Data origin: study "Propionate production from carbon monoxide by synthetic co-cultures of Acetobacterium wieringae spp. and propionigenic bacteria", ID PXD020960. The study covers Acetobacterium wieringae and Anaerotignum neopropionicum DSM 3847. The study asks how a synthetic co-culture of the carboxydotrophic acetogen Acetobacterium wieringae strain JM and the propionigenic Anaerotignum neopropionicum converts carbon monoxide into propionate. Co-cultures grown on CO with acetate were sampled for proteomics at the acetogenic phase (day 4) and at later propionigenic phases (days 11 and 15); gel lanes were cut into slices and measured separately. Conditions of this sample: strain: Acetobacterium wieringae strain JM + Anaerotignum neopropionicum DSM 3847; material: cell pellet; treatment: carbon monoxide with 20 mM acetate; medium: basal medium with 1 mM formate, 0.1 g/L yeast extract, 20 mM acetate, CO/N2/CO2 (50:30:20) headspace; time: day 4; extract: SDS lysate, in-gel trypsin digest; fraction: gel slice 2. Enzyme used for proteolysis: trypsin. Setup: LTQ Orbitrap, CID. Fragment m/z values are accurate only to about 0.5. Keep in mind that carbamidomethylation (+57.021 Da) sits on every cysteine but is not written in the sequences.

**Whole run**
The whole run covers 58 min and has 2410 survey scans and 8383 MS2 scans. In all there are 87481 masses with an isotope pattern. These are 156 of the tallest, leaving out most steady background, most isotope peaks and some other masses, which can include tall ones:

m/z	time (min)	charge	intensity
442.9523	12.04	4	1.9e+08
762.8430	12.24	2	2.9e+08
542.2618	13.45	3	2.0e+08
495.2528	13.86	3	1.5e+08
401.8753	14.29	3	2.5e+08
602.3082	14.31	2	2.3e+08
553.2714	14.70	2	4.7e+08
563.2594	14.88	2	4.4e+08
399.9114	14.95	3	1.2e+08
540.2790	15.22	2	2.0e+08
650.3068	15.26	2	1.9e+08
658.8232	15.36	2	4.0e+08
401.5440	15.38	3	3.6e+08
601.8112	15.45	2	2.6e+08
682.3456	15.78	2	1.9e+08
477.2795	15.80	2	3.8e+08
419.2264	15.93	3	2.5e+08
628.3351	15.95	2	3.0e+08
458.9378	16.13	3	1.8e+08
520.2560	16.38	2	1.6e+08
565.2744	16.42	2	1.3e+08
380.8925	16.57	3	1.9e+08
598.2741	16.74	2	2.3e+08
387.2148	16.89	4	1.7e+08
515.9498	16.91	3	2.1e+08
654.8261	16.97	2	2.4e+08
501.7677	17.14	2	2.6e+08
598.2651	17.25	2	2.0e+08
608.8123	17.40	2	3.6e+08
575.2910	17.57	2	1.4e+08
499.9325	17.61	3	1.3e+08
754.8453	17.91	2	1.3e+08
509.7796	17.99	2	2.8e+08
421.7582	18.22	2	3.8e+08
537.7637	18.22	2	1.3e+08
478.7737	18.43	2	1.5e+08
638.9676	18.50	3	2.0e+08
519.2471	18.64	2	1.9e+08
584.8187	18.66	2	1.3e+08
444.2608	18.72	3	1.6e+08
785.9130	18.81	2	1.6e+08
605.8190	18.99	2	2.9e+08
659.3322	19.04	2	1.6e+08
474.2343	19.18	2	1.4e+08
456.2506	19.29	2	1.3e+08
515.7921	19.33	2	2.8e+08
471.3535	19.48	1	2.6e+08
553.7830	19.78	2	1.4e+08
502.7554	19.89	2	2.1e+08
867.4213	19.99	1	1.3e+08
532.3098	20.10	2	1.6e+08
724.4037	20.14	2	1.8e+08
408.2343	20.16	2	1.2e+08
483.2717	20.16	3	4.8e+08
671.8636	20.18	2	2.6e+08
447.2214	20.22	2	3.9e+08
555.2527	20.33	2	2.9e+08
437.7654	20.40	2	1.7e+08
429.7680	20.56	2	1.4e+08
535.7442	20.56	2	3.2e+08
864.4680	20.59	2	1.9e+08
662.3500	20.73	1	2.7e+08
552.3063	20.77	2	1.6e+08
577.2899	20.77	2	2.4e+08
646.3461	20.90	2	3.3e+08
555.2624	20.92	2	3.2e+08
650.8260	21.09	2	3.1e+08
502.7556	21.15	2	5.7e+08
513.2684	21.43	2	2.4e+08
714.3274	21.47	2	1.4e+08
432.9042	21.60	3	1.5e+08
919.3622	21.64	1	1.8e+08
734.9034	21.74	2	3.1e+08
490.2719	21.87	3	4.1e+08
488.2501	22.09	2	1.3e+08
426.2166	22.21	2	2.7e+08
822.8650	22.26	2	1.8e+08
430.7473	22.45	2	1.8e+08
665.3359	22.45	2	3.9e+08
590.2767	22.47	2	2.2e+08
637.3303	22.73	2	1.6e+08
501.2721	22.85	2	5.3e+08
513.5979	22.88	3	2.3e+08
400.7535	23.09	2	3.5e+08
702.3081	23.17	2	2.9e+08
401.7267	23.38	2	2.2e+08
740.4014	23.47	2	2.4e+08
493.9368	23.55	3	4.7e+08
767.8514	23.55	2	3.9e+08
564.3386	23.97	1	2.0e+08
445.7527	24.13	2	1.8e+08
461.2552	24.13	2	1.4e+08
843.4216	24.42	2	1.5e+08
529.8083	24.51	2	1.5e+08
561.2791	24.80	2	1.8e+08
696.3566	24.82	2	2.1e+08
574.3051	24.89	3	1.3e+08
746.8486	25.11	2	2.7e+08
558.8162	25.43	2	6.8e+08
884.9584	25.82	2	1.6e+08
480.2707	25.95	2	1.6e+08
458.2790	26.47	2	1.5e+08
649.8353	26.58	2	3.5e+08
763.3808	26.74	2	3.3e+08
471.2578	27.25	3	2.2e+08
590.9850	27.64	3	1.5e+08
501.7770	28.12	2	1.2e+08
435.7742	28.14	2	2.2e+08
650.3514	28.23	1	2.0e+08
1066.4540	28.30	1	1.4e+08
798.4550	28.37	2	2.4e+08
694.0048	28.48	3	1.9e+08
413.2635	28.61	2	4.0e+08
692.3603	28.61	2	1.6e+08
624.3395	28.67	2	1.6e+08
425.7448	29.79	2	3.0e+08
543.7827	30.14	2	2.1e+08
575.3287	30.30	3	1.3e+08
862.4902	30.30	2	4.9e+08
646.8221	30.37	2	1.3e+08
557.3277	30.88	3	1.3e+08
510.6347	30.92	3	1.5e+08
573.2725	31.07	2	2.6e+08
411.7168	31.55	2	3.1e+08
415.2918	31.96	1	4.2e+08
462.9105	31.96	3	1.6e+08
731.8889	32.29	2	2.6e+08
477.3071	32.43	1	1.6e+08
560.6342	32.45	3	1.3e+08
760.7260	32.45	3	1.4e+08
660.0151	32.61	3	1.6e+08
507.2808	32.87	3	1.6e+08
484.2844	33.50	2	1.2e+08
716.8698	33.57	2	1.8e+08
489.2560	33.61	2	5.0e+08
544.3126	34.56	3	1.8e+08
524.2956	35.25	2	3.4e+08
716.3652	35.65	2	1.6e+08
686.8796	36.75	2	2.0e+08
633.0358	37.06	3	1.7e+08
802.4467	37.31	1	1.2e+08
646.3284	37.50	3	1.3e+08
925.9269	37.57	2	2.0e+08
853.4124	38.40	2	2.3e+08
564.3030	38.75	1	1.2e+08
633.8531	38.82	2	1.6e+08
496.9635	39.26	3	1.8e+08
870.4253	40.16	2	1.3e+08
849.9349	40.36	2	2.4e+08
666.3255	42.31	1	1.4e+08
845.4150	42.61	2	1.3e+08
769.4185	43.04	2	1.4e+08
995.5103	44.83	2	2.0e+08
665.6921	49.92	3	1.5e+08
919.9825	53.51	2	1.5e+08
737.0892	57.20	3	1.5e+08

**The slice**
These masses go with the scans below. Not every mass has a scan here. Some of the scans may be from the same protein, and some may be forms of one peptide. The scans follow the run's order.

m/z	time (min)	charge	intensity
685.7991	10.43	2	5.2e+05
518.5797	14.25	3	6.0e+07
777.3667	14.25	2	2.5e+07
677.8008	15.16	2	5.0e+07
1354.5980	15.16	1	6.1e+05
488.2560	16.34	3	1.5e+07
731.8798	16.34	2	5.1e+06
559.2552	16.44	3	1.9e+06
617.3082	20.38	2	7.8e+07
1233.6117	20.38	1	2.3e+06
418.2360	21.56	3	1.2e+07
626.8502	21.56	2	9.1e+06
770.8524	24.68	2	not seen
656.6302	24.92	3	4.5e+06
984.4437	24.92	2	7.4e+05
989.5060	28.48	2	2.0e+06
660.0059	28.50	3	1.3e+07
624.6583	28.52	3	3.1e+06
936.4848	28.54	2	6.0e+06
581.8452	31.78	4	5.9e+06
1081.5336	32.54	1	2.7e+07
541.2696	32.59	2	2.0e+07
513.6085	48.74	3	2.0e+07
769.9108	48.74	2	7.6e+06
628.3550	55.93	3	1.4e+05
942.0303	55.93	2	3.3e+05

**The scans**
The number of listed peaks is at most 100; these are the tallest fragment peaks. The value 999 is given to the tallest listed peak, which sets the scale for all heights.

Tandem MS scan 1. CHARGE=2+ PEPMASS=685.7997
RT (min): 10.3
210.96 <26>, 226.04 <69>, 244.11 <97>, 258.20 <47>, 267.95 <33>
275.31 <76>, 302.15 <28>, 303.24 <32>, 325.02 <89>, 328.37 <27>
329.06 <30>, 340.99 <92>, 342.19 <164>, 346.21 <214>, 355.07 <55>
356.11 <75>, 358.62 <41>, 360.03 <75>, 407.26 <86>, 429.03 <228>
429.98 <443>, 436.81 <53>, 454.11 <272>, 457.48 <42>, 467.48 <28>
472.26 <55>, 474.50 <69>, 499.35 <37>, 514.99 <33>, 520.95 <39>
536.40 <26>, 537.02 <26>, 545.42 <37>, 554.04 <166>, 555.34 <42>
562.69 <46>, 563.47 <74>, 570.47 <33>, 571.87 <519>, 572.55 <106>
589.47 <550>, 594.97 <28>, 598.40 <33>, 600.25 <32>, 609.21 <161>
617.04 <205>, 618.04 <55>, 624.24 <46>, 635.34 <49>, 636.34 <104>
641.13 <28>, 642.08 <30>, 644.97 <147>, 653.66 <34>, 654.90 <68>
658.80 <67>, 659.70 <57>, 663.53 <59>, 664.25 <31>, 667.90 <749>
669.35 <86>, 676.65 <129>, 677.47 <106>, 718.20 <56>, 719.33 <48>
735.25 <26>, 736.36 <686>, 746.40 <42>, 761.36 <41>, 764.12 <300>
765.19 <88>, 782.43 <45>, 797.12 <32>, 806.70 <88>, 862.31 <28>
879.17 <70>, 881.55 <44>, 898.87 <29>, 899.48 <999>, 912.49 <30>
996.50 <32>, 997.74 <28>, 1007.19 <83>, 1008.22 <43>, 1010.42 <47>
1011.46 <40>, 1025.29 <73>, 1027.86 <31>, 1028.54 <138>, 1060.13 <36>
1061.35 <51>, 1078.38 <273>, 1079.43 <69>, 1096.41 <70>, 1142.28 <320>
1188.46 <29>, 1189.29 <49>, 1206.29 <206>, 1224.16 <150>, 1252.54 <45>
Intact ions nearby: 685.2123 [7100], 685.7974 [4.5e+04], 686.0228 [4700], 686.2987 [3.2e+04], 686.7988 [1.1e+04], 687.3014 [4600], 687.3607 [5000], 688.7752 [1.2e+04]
Suggested sequence: EVNEYM(ox)DQAQK
How sure: 99%
Not ruled out: none close
Peak annotations: 899.48: y7; 736.36: y6; 589.47: y5; 571.87: y9++; 1142.28: y9; 1078.38: b9-H2O; 454.11: b4-H2O; 346.21: y3; 1028.54: y8; 676.65: p-H2O++; 325.02: b3-H2O; 275.31: y2; 1025.29: b8; 1096.41: b9; 472.26: b4; 635.34: b5; 1010.42: y8-H2O; 258.20: y2-NH3; 782.43: b6

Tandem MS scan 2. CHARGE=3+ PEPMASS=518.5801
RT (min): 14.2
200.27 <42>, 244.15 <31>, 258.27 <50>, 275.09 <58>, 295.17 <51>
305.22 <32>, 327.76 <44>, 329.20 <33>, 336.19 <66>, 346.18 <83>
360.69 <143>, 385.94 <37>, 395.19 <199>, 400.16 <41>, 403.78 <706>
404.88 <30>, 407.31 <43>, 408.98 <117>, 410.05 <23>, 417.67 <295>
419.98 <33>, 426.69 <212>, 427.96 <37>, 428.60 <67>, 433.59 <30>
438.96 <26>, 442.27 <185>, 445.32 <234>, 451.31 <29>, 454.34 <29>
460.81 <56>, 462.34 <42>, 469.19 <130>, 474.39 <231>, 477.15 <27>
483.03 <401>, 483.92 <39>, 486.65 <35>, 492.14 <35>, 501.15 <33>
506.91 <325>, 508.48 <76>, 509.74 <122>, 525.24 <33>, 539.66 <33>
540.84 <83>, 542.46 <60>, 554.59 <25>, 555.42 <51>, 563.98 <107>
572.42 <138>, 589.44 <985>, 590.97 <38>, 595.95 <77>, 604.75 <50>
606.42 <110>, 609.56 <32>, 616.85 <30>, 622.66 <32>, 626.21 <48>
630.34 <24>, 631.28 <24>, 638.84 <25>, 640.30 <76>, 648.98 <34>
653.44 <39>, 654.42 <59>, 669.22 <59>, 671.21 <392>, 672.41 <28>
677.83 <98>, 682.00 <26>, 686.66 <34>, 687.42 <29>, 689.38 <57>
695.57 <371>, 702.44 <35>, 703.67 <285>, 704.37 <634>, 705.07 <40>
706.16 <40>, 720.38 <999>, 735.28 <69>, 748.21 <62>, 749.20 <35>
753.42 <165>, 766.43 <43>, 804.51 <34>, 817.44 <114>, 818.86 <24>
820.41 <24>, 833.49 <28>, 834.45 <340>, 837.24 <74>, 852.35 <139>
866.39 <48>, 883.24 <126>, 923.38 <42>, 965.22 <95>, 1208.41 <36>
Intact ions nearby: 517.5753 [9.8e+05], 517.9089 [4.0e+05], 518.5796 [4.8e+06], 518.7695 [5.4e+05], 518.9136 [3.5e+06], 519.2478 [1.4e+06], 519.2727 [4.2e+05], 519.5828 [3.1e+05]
Against scan 1, this peptide measures about 183.13 Da heavier. Shared peaks include that scan's y2, y3 and y5.
Suggested sequence: AKEVNEYMDQAQK
How sure: 99%
Not ruled out: none close
Peak annotations: 720.38: y6; 589.44: y5; 704.37: b12++; 483.03: b8++; 671.21: b6; 695.57: b12-H2O++; 834.45: b7; 506.91: y8++; 417.67: b7++; 474.39: y4; 442.27: y7++; 360.69: y6++; 572.42: y5-NH3; 883.24: y7; 408.98: b7-H2O++; 817.44: b7-NH3; 563.98: y9++; 677.83: y11++; 346.18: y3; 540.84: b9++; 542.46: b5; 275.09: y2; 200.27: b2; 672.41: b6 isotope

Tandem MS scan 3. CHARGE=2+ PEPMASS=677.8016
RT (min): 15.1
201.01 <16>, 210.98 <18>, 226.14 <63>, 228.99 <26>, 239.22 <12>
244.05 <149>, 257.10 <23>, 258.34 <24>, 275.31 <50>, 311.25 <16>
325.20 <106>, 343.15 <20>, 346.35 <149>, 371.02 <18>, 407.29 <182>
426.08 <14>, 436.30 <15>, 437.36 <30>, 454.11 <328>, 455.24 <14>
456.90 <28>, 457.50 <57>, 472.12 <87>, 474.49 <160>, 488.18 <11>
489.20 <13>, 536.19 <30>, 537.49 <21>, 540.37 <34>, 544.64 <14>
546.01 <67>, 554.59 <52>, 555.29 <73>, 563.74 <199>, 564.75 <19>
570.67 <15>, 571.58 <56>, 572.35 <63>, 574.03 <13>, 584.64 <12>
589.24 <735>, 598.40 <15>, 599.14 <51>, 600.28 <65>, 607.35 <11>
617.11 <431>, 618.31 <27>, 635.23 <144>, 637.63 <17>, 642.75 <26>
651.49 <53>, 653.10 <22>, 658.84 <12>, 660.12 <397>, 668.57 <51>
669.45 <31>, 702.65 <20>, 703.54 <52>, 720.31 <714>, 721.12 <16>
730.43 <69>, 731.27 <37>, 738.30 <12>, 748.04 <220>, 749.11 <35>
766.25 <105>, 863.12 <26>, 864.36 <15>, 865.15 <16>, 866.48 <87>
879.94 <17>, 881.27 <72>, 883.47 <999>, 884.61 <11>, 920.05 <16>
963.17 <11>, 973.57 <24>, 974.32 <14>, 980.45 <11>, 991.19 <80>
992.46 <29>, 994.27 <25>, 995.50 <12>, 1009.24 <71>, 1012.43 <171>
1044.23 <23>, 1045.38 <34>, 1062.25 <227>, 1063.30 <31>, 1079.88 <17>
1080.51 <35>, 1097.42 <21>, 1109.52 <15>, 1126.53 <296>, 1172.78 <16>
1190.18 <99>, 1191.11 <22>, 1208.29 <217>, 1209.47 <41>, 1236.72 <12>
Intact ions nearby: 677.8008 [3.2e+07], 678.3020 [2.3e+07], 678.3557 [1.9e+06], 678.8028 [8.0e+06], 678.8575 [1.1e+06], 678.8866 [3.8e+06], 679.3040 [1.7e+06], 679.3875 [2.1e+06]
Compared with scan 1, the neutral mass is about 16.00 Da lighter. The peaks in common include that scan's b4, b5, y2, y3 and y5. Shifted by that mass: scan 1's b6 to 766.25, b8 to 1009.24, b9 to 1080.51, y6 to 720.31, y7 to 883.47.
Suggested sequence: EVNEYMDQAQK
How sure: 99%
Not ruled out: none close
Peak annotations: 883.47: y7; 589.24: y5; 720.31: y6; 617.11: b5-H2O; 454.11: b4-H2O; 1126.53: y9; 1062.25: b9-H2O; 1208.29: b10; 563.74: y9++; 1012.43: y8; 474.49: y4; 346.35: y3; 635.23: b5; 325.20: b3-H2O; 766.25: b6; 472.12: b4; 866.48: y7-NH3; 991.19: b8-H2O; 881.27: b7; 1009.24: b8; 572.35: y5-NH3; 275.31: y2; 1209.47: b10 isotope; 1080.51: b9; 992.46: b8-NH3; 228.99: b2; 994.27: y8-H2O; 257.10: y2-H2O; 721.12: y6 isotope; 884.61: y7 isotope

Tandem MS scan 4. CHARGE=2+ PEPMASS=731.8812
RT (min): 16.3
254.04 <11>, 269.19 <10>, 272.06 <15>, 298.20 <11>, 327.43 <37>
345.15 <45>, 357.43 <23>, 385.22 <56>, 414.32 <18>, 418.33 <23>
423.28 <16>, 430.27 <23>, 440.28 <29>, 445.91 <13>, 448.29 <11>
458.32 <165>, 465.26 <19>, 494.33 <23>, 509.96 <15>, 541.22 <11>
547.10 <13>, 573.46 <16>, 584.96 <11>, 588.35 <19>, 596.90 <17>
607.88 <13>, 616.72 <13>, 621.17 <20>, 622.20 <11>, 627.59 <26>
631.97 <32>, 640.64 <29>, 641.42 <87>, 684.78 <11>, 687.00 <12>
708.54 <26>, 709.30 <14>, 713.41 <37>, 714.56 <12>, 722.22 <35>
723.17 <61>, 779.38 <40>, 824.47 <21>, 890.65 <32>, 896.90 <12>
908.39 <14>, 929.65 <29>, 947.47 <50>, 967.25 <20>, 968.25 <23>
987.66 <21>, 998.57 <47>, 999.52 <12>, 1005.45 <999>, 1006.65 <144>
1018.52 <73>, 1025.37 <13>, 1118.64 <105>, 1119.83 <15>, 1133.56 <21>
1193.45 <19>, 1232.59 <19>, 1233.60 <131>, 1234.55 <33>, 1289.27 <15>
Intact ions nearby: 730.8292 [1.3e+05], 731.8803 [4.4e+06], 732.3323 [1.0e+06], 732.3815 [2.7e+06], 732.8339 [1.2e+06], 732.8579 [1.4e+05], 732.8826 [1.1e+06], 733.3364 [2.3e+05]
Suggested sequence: TKDIPEASRPSVY
How sure: 99%
Not ruled out: none close
Peak annotations: 1005.45: y9; 458.32: b4; 1006.65: y9 isotope; 1233.60: y11; 1118.64: y10; 641.42: b12++; 998.57: b9; 345.15: b3; 779.38: y7; 1234.55: y11 isotope; 440.28: b4-H2O; 494.33: y9-H2O++; 430.27: a4; 824.47: b8-H2O; 465.26: y4; 1119.83: y10 isotope; 999.52: b9 isotope

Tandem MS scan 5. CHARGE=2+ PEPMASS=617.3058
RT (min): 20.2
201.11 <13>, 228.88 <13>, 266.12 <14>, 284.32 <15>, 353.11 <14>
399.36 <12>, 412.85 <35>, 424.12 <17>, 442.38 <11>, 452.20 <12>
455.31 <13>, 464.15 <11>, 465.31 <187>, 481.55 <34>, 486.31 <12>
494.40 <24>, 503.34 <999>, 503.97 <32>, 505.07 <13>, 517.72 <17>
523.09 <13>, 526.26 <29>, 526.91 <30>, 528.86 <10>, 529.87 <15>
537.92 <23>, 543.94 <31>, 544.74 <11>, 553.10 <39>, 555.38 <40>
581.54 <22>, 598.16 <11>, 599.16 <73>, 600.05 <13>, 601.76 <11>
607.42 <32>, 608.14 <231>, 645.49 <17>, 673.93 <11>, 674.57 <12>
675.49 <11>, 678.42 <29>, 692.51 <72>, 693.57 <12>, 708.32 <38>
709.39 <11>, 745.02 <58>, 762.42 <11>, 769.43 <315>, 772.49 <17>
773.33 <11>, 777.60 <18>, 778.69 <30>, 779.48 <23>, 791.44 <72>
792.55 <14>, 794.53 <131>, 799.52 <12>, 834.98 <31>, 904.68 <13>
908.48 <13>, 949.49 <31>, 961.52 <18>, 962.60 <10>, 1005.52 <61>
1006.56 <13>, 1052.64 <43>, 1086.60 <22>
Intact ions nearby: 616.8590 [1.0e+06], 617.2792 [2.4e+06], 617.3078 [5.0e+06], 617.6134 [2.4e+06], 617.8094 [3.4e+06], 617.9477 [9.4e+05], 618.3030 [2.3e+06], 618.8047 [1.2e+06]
Against scan 4, this peptide measures about 229.15 Da lighter. Recurring here: that scan's y4 and y9. Shifted by that mass: that scan's b9 to 769.43 (b7 here).
Suggested sequence: DIPEASRPSVY
How sure: 90%
Not ruled out: none close
Peak annotations: 503.34: y9++; 769.43: b7; 608.14: p-H2O++; 465.31: y4; 1005.52: y9; 1052.64: b10; 708.32: y6; 526.26: b5; 1006.56: y9 isotope; 709.39: y6 isotope

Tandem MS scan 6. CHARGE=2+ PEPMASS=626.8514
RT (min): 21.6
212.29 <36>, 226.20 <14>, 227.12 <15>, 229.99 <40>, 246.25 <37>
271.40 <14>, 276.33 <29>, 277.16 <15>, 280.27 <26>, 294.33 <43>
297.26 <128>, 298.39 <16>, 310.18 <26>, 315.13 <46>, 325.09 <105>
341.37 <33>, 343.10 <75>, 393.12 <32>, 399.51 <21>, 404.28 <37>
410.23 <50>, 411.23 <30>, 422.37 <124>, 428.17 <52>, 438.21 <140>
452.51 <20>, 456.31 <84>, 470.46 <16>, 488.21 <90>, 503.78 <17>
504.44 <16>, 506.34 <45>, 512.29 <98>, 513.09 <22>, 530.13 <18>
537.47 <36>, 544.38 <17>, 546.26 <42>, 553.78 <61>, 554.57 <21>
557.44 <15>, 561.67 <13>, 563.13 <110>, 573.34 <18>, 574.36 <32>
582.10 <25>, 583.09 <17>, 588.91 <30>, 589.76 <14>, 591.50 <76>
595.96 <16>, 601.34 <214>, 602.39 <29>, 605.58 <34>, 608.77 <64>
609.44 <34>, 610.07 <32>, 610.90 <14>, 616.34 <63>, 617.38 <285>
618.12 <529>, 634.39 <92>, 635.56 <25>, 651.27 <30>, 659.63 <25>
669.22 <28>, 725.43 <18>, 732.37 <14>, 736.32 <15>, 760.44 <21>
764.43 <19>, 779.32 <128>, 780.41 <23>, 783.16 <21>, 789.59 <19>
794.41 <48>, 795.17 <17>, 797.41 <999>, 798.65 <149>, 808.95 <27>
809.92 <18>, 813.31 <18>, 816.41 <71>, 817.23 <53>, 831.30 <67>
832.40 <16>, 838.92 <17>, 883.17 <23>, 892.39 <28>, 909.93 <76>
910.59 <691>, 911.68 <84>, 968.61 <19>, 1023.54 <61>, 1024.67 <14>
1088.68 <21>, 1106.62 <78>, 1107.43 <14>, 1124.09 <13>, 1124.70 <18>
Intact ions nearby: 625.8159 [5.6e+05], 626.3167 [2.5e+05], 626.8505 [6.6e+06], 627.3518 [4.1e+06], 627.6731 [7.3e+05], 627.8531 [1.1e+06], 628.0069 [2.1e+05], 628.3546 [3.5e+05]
Suggested sequence: AGTIIYPDKFK
How sure: 99%
Not ruled out: none close
Peak annotations: 797.41: y6; 910.59: y7; 618.12: p-H2O++; 617.38: y5-NH3; 601.34: b6-H2O; 438.21: b5-H2O; 779.32: y6-H2O; 422.37: y3; 563.13: y9++; 325.09: b4-H2O; 512.29: y8++; 634.39: y5; 456.31: b5; 911.68: y7 isotope; 343.10: b4; 831.30: b8; 616.34: y5-H2O; 1023.54: y8; 315.13: a4; 294.33: y2; 229.99: b3; 404.28: y3-H2O; 537.47: y4; 602.39: b6-H2O isotope; 635.56: y5 isotope; 1088.68: b10-H2O; 832.40: b8 isotope; 1024.67: y8 isotope

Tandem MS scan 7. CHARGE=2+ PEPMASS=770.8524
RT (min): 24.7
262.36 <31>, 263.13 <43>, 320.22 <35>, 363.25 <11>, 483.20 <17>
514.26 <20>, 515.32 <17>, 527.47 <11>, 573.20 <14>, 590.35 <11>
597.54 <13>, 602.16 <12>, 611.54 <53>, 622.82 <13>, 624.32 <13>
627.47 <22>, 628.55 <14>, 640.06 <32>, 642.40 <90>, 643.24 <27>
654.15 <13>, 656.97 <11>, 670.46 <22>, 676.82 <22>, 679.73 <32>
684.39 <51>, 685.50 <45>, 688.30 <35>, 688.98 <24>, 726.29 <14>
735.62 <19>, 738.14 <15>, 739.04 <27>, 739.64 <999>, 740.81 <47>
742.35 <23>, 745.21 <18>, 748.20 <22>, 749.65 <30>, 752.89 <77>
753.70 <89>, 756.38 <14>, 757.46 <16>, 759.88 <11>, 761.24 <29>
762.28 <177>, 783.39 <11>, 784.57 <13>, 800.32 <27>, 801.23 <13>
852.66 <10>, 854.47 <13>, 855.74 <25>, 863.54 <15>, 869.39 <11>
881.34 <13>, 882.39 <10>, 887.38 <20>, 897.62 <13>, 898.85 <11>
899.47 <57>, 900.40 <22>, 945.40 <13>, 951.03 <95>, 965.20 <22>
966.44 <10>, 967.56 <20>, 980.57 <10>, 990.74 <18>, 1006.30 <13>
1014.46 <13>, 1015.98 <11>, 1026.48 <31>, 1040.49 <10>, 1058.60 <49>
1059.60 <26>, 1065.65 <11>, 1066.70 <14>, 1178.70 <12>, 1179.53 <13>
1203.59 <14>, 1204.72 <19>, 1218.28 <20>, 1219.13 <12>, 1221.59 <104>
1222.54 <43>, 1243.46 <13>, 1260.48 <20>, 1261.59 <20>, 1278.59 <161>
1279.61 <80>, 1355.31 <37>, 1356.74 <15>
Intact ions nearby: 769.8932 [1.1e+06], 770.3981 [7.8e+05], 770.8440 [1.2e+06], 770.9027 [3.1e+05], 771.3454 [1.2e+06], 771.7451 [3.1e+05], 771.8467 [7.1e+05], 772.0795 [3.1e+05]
Suggested sequence: GKHGFDGTSGNYGPF
How sure: 90%
Not ruled out: none close
Peak annotations: 1278.59: b13; 1221.59: b12; 642.40: b6; 1279.61: b13 isotope; 899.47: y9; 1058.60: b11; 263.13: y2; 1222.54: b12 isotope; 320.22: y3; 643.24: b6 isotope; 800.32: b8; 1059.60: b11 isotope; 742.35: y14++; 900.40: y9 isotope; 887.38: b9; 801.23: b8 isotope

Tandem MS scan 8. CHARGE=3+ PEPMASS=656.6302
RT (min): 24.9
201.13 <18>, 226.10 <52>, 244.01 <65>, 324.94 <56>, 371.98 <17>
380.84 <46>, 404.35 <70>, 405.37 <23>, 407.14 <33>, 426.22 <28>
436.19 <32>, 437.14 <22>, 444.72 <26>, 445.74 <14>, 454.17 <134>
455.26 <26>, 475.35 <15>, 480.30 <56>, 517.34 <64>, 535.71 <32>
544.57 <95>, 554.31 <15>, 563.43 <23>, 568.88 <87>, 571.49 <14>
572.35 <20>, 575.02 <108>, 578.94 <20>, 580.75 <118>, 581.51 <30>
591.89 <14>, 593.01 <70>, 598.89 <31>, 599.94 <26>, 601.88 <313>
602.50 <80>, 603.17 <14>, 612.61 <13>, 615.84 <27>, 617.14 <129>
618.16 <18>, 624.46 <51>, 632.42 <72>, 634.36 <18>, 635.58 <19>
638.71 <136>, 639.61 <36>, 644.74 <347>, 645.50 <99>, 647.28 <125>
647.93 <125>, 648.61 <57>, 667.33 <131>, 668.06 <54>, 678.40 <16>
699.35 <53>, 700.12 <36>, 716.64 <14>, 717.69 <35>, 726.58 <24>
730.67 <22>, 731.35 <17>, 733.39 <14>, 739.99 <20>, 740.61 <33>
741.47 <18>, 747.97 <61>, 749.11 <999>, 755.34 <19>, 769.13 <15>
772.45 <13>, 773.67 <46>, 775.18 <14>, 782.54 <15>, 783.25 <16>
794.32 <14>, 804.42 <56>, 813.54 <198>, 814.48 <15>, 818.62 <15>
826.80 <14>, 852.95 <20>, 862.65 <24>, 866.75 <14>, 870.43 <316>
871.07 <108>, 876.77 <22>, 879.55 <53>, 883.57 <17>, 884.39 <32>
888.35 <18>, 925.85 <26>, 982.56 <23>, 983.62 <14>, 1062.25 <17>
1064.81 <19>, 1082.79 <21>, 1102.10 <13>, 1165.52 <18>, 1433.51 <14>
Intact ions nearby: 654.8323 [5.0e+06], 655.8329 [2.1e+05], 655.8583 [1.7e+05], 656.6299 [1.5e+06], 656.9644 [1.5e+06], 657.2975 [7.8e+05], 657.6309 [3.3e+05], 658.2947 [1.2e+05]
Suggested sequence: EVNEYMDQAQKDLNDR
How sure: 99%
Not ruled out: none close
Peak annotations: 749.11: y12++; 870.43: y14++; 601.88: y10++; 813.54: y13++; 454.17: b4-H2O; 667.33: y11++; 580.75: y14+++; 575.02: y14-H2O+++ or y14-NH3+++; 544.57: y9++; 632.42: y5; 404.35: y3; 517.34: y4; 480.30: y8++; 380.84: y6++; 726.58: b12++; 405.37: y3 isotope

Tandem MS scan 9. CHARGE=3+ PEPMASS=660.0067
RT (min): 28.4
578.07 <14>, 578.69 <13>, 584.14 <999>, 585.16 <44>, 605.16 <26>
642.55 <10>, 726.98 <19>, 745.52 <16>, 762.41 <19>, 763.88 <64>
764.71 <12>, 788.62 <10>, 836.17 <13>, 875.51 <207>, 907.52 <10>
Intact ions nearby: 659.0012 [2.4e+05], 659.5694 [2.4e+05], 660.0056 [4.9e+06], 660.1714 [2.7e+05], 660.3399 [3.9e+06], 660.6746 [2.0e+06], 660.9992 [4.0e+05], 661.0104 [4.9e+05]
Suggested sequence: DIPEASRPSVYNGALNFK
How sure: 90%
Not ruled out: none close
Peak annotations: 584.14: y16+++; 875.51: y16++; 605.16: y11++

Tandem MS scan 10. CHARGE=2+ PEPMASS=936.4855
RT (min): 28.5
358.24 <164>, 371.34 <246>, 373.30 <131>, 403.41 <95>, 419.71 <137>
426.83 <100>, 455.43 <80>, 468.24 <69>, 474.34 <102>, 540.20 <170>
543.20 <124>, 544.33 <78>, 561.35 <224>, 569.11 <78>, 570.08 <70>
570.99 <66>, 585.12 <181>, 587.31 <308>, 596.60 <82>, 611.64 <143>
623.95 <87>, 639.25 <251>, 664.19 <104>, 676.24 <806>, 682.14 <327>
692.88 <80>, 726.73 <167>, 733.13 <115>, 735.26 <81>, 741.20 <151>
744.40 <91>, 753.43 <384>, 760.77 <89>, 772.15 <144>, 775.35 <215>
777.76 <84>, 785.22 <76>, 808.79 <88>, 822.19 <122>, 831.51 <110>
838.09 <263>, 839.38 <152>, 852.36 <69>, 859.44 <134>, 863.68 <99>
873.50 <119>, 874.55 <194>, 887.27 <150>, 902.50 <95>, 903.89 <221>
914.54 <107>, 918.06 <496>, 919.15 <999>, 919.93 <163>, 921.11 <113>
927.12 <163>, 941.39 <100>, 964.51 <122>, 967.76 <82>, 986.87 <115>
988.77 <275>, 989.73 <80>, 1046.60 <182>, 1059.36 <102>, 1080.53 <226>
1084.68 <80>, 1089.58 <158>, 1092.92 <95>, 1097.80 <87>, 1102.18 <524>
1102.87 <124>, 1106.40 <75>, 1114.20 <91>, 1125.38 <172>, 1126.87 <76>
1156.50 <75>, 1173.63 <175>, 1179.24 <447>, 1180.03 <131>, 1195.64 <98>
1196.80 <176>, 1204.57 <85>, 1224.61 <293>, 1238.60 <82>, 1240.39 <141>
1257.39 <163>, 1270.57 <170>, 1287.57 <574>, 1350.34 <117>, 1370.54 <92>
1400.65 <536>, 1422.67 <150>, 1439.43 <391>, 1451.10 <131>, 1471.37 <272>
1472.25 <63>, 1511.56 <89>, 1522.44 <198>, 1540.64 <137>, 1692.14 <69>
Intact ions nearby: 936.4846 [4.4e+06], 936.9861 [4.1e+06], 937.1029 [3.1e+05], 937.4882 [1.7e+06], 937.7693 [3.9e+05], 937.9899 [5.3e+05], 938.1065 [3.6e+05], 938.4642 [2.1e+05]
Suggested sequence: GPFVAINANNVVDQTGQK
How sure: 99%
Not ruled out: none close
Peak annotations: 676.24: y6; 1287.57: y12; 1400.65: y13; 1102.18: y10; 1439.43: b14; 753.43: b8-NH3; 682.14: b7-NH3; 587.31: y11++; 1080.53: b11-NH3; 561.35: y5; 775.35: y7; 874.55: y8; 585.12: b6; 1173.63: y11; 1270.57: y12-NH3; 1422.67: b14-NH3; 1540.64: b15; 859.44: y16++; 373.30: a4; 1156.50: y11-NH3

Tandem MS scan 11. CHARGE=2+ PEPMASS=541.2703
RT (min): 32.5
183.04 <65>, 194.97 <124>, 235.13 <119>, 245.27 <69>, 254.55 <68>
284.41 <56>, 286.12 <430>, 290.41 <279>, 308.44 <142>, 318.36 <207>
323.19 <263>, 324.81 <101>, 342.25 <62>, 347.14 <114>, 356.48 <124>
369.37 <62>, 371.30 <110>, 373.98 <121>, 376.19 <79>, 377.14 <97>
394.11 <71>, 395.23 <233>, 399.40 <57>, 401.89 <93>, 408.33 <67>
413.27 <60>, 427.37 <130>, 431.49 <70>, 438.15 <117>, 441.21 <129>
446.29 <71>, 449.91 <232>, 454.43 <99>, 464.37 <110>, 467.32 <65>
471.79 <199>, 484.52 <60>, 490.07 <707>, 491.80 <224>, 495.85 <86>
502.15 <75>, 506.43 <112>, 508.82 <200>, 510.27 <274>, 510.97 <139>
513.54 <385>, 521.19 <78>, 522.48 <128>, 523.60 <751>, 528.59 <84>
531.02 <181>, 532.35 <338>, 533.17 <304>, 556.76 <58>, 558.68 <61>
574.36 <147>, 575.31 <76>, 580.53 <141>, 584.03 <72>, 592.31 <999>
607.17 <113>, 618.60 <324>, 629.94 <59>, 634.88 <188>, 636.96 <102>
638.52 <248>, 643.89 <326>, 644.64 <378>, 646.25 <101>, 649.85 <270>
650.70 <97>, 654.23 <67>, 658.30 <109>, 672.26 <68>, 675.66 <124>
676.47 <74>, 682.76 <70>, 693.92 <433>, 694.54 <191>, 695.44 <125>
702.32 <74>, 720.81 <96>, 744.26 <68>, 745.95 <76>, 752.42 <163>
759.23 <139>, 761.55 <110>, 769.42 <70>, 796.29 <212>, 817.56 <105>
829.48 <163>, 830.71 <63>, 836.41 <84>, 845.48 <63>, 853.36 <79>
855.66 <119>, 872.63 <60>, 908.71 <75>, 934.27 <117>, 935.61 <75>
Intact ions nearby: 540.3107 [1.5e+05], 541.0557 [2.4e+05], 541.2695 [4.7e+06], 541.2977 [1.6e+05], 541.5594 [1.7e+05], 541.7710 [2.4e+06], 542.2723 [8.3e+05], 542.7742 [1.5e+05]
Suggested sequence: YTAAGQGFGPL
How sure: 99%
Not ruled out: none close
Peak annotations: 592.31: b6; 490.07: y5; 286.12: y3; 532.35: p-H2O++; 618.60: y6; 796.29: b8; 658.30: y7-NH3; 817.56: y9; 853.36: b9; 446.29: b5-H2O

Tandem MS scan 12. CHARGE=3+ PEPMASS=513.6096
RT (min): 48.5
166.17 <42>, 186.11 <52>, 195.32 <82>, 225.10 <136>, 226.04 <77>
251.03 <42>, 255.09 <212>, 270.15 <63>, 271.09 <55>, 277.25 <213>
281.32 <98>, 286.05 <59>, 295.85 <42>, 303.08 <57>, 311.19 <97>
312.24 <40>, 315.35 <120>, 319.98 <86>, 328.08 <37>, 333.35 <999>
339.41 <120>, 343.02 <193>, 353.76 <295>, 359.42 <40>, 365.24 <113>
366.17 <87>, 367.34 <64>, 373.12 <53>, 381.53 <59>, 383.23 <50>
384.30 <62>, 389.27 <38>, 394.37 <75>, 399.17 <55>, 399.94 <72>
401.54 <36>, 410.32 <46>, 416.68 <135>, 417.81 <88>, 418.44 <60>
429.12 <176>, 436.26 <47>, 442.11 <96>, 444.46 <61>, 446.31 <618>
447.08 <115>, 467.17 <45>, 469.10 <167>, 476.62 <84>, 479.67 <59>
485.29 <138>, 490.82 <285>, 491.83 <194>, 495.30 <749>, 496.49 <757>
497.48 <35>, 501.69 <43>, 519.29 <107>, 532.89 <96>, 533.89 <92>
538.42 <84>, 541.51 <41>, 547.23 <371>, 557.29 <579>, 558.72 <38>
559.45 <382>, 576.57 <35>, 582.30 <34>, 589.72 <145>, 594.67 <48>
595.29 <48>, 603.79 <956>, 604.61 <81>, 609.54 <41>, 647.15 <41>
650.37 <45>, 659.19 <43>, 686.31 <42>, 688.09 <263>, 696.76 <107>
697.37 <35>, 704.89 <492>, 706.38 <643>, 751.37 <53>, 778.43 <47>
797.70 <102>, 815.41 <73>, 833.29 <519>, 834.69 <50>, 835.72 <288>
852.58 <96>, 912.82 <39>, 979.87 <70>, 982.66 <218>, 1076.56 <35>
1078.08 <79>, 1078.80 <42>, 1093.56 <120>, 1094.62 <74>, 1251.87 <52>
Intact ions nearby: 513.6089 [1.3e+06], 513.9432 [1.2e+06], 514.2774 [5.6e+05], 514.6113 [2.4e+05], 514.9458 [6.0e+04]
Suggested sequence: KADEIFEFLLGEK
How sure: 99%
Not ruled out: none close
Peak annotations: 333.35: y3; 603.79: b10++; 446.31: y4; 557.29: b5; 833.29: b7; 559.45: y5; 547.23: b9++; 353.76: y6++; 835.72: y7; 490.82: b8++; 688.09: b12-H2O++; 982.66: y8; 315.35: b3; 1093.56: b9; 538.42: b9-H2O++; 1094.62: b9 isotope; 444.46: b4; 418.44: y7++

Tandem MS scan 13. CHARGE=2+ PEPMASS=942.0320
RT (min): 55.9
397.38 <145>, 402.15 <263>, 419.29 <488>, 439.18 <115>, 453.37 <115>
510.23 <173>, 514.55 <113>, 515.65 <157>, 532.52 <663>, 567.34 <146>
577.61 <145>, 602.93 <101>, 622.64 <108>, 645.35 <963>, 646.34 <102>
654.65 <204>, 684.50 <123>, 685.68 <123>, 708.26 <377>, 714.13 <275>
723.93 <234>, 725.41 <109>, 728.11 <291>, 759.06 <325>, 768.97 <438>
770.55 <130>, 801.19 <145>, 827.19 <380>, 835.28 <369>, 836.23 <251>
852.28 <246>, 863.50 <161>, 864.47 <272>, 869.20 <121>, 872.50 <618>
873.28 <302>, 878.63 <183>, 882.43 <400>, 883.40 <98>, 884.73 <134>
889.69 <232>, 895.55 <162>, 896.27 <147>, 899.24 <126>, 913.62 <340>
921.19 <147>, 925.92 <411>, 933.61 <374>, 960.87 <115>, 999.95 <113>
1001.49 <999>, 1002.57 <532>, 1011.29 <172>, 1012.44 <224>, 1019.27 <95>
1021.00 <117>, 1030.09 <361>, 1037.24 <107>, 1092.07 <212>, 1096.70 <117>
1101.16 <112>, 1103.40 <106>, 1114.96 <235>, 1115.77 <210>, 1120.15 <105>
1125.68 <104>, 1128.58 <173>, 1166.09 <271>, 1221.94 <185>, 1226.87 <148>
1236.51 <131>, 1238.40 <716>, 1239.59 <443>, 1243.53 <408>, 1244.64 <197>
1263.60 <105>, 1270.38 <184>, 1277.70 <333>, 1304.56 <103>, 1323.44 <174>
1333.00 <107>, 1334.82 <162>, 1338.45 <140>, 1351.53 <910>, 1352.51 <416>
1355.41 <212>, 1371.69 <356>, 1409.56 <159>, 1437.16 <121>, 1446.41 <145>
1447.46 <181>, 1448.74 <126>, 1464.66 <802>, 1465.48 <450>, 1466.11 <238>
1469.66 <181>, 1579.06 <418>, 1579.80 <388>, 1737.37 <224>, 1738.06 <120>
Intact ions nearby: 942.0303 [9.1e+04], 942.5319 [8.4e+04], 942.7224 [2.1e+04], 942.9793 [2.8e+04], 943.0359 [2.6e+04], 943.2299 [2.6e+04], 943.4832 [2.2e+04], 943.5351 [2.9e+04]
Suggested sequence: VIALDQEIENIILNSAK
How sure: 99%
Not ruled out: none close
Peak annotations: 1001.49: y9; 645.35: y6; 1351.53: b12; 1464.66: b13; 1238.40: b11; 532.52: y5; 872.50: y8; 1002.57: y9 isotope; 419.29: y4; 1465.48: b13 isotope; 1239.59: b11 isotope; 1579.06: b14; 1352.51: b12 isotope; 1243.53: y11; 882.43: b8; 1371.69: y12; 864.47: b8-H2O; 402.15: y4-NH3; 1244.64: y11 isotope; 1469.66: y13-NH3; 1011.29: b9; 397.38: b4; 1125.68: b10; 646.34: y6 isotope; 883.40: b8 isotope

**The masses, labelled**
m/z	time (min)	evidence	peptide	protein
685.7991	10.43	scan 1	EVNEYM(ox)DQAQK	ABC transporter substrate-binding protein (A0A5D0WUP1)
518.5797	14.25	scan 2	AKEVNEYMDQAQK	ABC transporter substrate-binding protein (A0A5D0WUP1)
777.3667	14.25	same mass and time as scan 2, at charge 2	AKEVNEYMDQAQK	ABC transporter substrate-binding protein (A0A5D0WUP1)
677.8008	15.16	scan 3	EVNEYMDQAQK	ABC transporter substrate-binding protein (A0A5D0WUP1)
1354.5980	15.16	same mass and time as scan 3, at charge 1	EVNEYMDQAQK	ABC transporter substrate-binding protein (A0A5D0WUP1)
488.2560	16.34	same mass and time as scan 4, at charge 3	TKDIPEASRPSVY	ABC transporter substrate-binding protein (A0A5D0WUP1)
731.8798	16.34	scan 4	TKDIPEASRPSVY	ABC transporter substrate-binding protein (A0A5D0WUP1)
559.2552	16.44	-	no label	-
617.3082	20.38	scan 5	DIPEASRPSVY	ABC transporter substrate-binding protein (A0A5D0WUP1)
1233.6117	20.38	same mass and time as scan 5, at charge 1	DIPEASRPSVY	ABC transporter substrate-binding protein (A0A5D0WUP1)
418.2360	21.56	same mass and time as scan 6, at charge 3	AGTIIYPDKFK	ABC transporter substrate-binding protein (A0A5D0WUP1)
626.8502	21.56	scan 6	AGTIIYPDKFK	ABC transporter substrate-binding protein (A0A5D0WUP1)
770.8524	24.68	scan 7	GKHGFDGTSGNYGPF	ABC transporter substrate-binding protein (A0A5D0WUP1)
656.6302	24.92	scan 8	EVNEYMDQAQKDLNDR	ABC transporter substrate-binding protein (A0A5D0WUP1)
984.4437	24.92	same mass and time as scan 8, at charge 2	EVNEYMDQAQKDLNDR	ABC transporter substrate-binding protein (A0A5D0WUP1)
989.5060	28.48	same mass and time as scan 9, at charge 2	DIPEASRPSVYNGALNFK	ABC transporter substrate-binding protein (A0A5D0WUP1)
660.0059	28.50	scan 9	DIPEASRPSVYNGALNFK	ABC transporter substrate-binding protein (A0A5D0WUP1)
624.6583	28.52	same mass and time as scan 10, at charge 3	GPFVAINANNVVDQTGQK	ABC transporter substrate-binding protein (A0A5D0WUP1)
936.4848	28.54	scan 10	GPFVAINANNVVDQTGQK	ABC transporter substrate-binding protein (A0A5D0WUP1)
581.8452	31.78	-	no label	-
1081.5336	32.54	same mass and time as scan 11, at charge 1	YTAAGQGFGPL	ABC transporter substrate-binding protein (A0A5D0WUP1)
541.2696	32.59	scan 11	YTAAGQGFGPL	ABC transporter substrate-binding protein (A0A5D0WUP1)
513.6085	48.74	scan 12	KADEIFEFLLGEK	ABC transporter substrate-binding protein (A0A5D0WUP1)
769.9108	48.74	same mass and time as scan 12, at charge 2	KADEIFEFLLGEK	ABC transporter substrate-binding protein (A0A5D0WUP1)
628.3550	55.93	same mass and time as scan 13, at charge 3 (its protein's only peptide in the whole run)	VIALDQEIENIILNSAK	flhA (rests on one peptide)
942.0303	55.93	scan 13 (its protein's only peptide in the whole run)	VIALDQEIENIILNSAK	flhA (rests on one peptide)

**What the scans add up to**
- Scans 1, 2, 3, 4, 5, 6, 7, 8, 9, 10, 11 and 12: 11 peptides of ABC transporter substrate-binding protein (FXB42_03250, A0A5D0WUP1). These scans cover residues 174-241, 314-324, 331-343 and 348-358 of its 362 residues.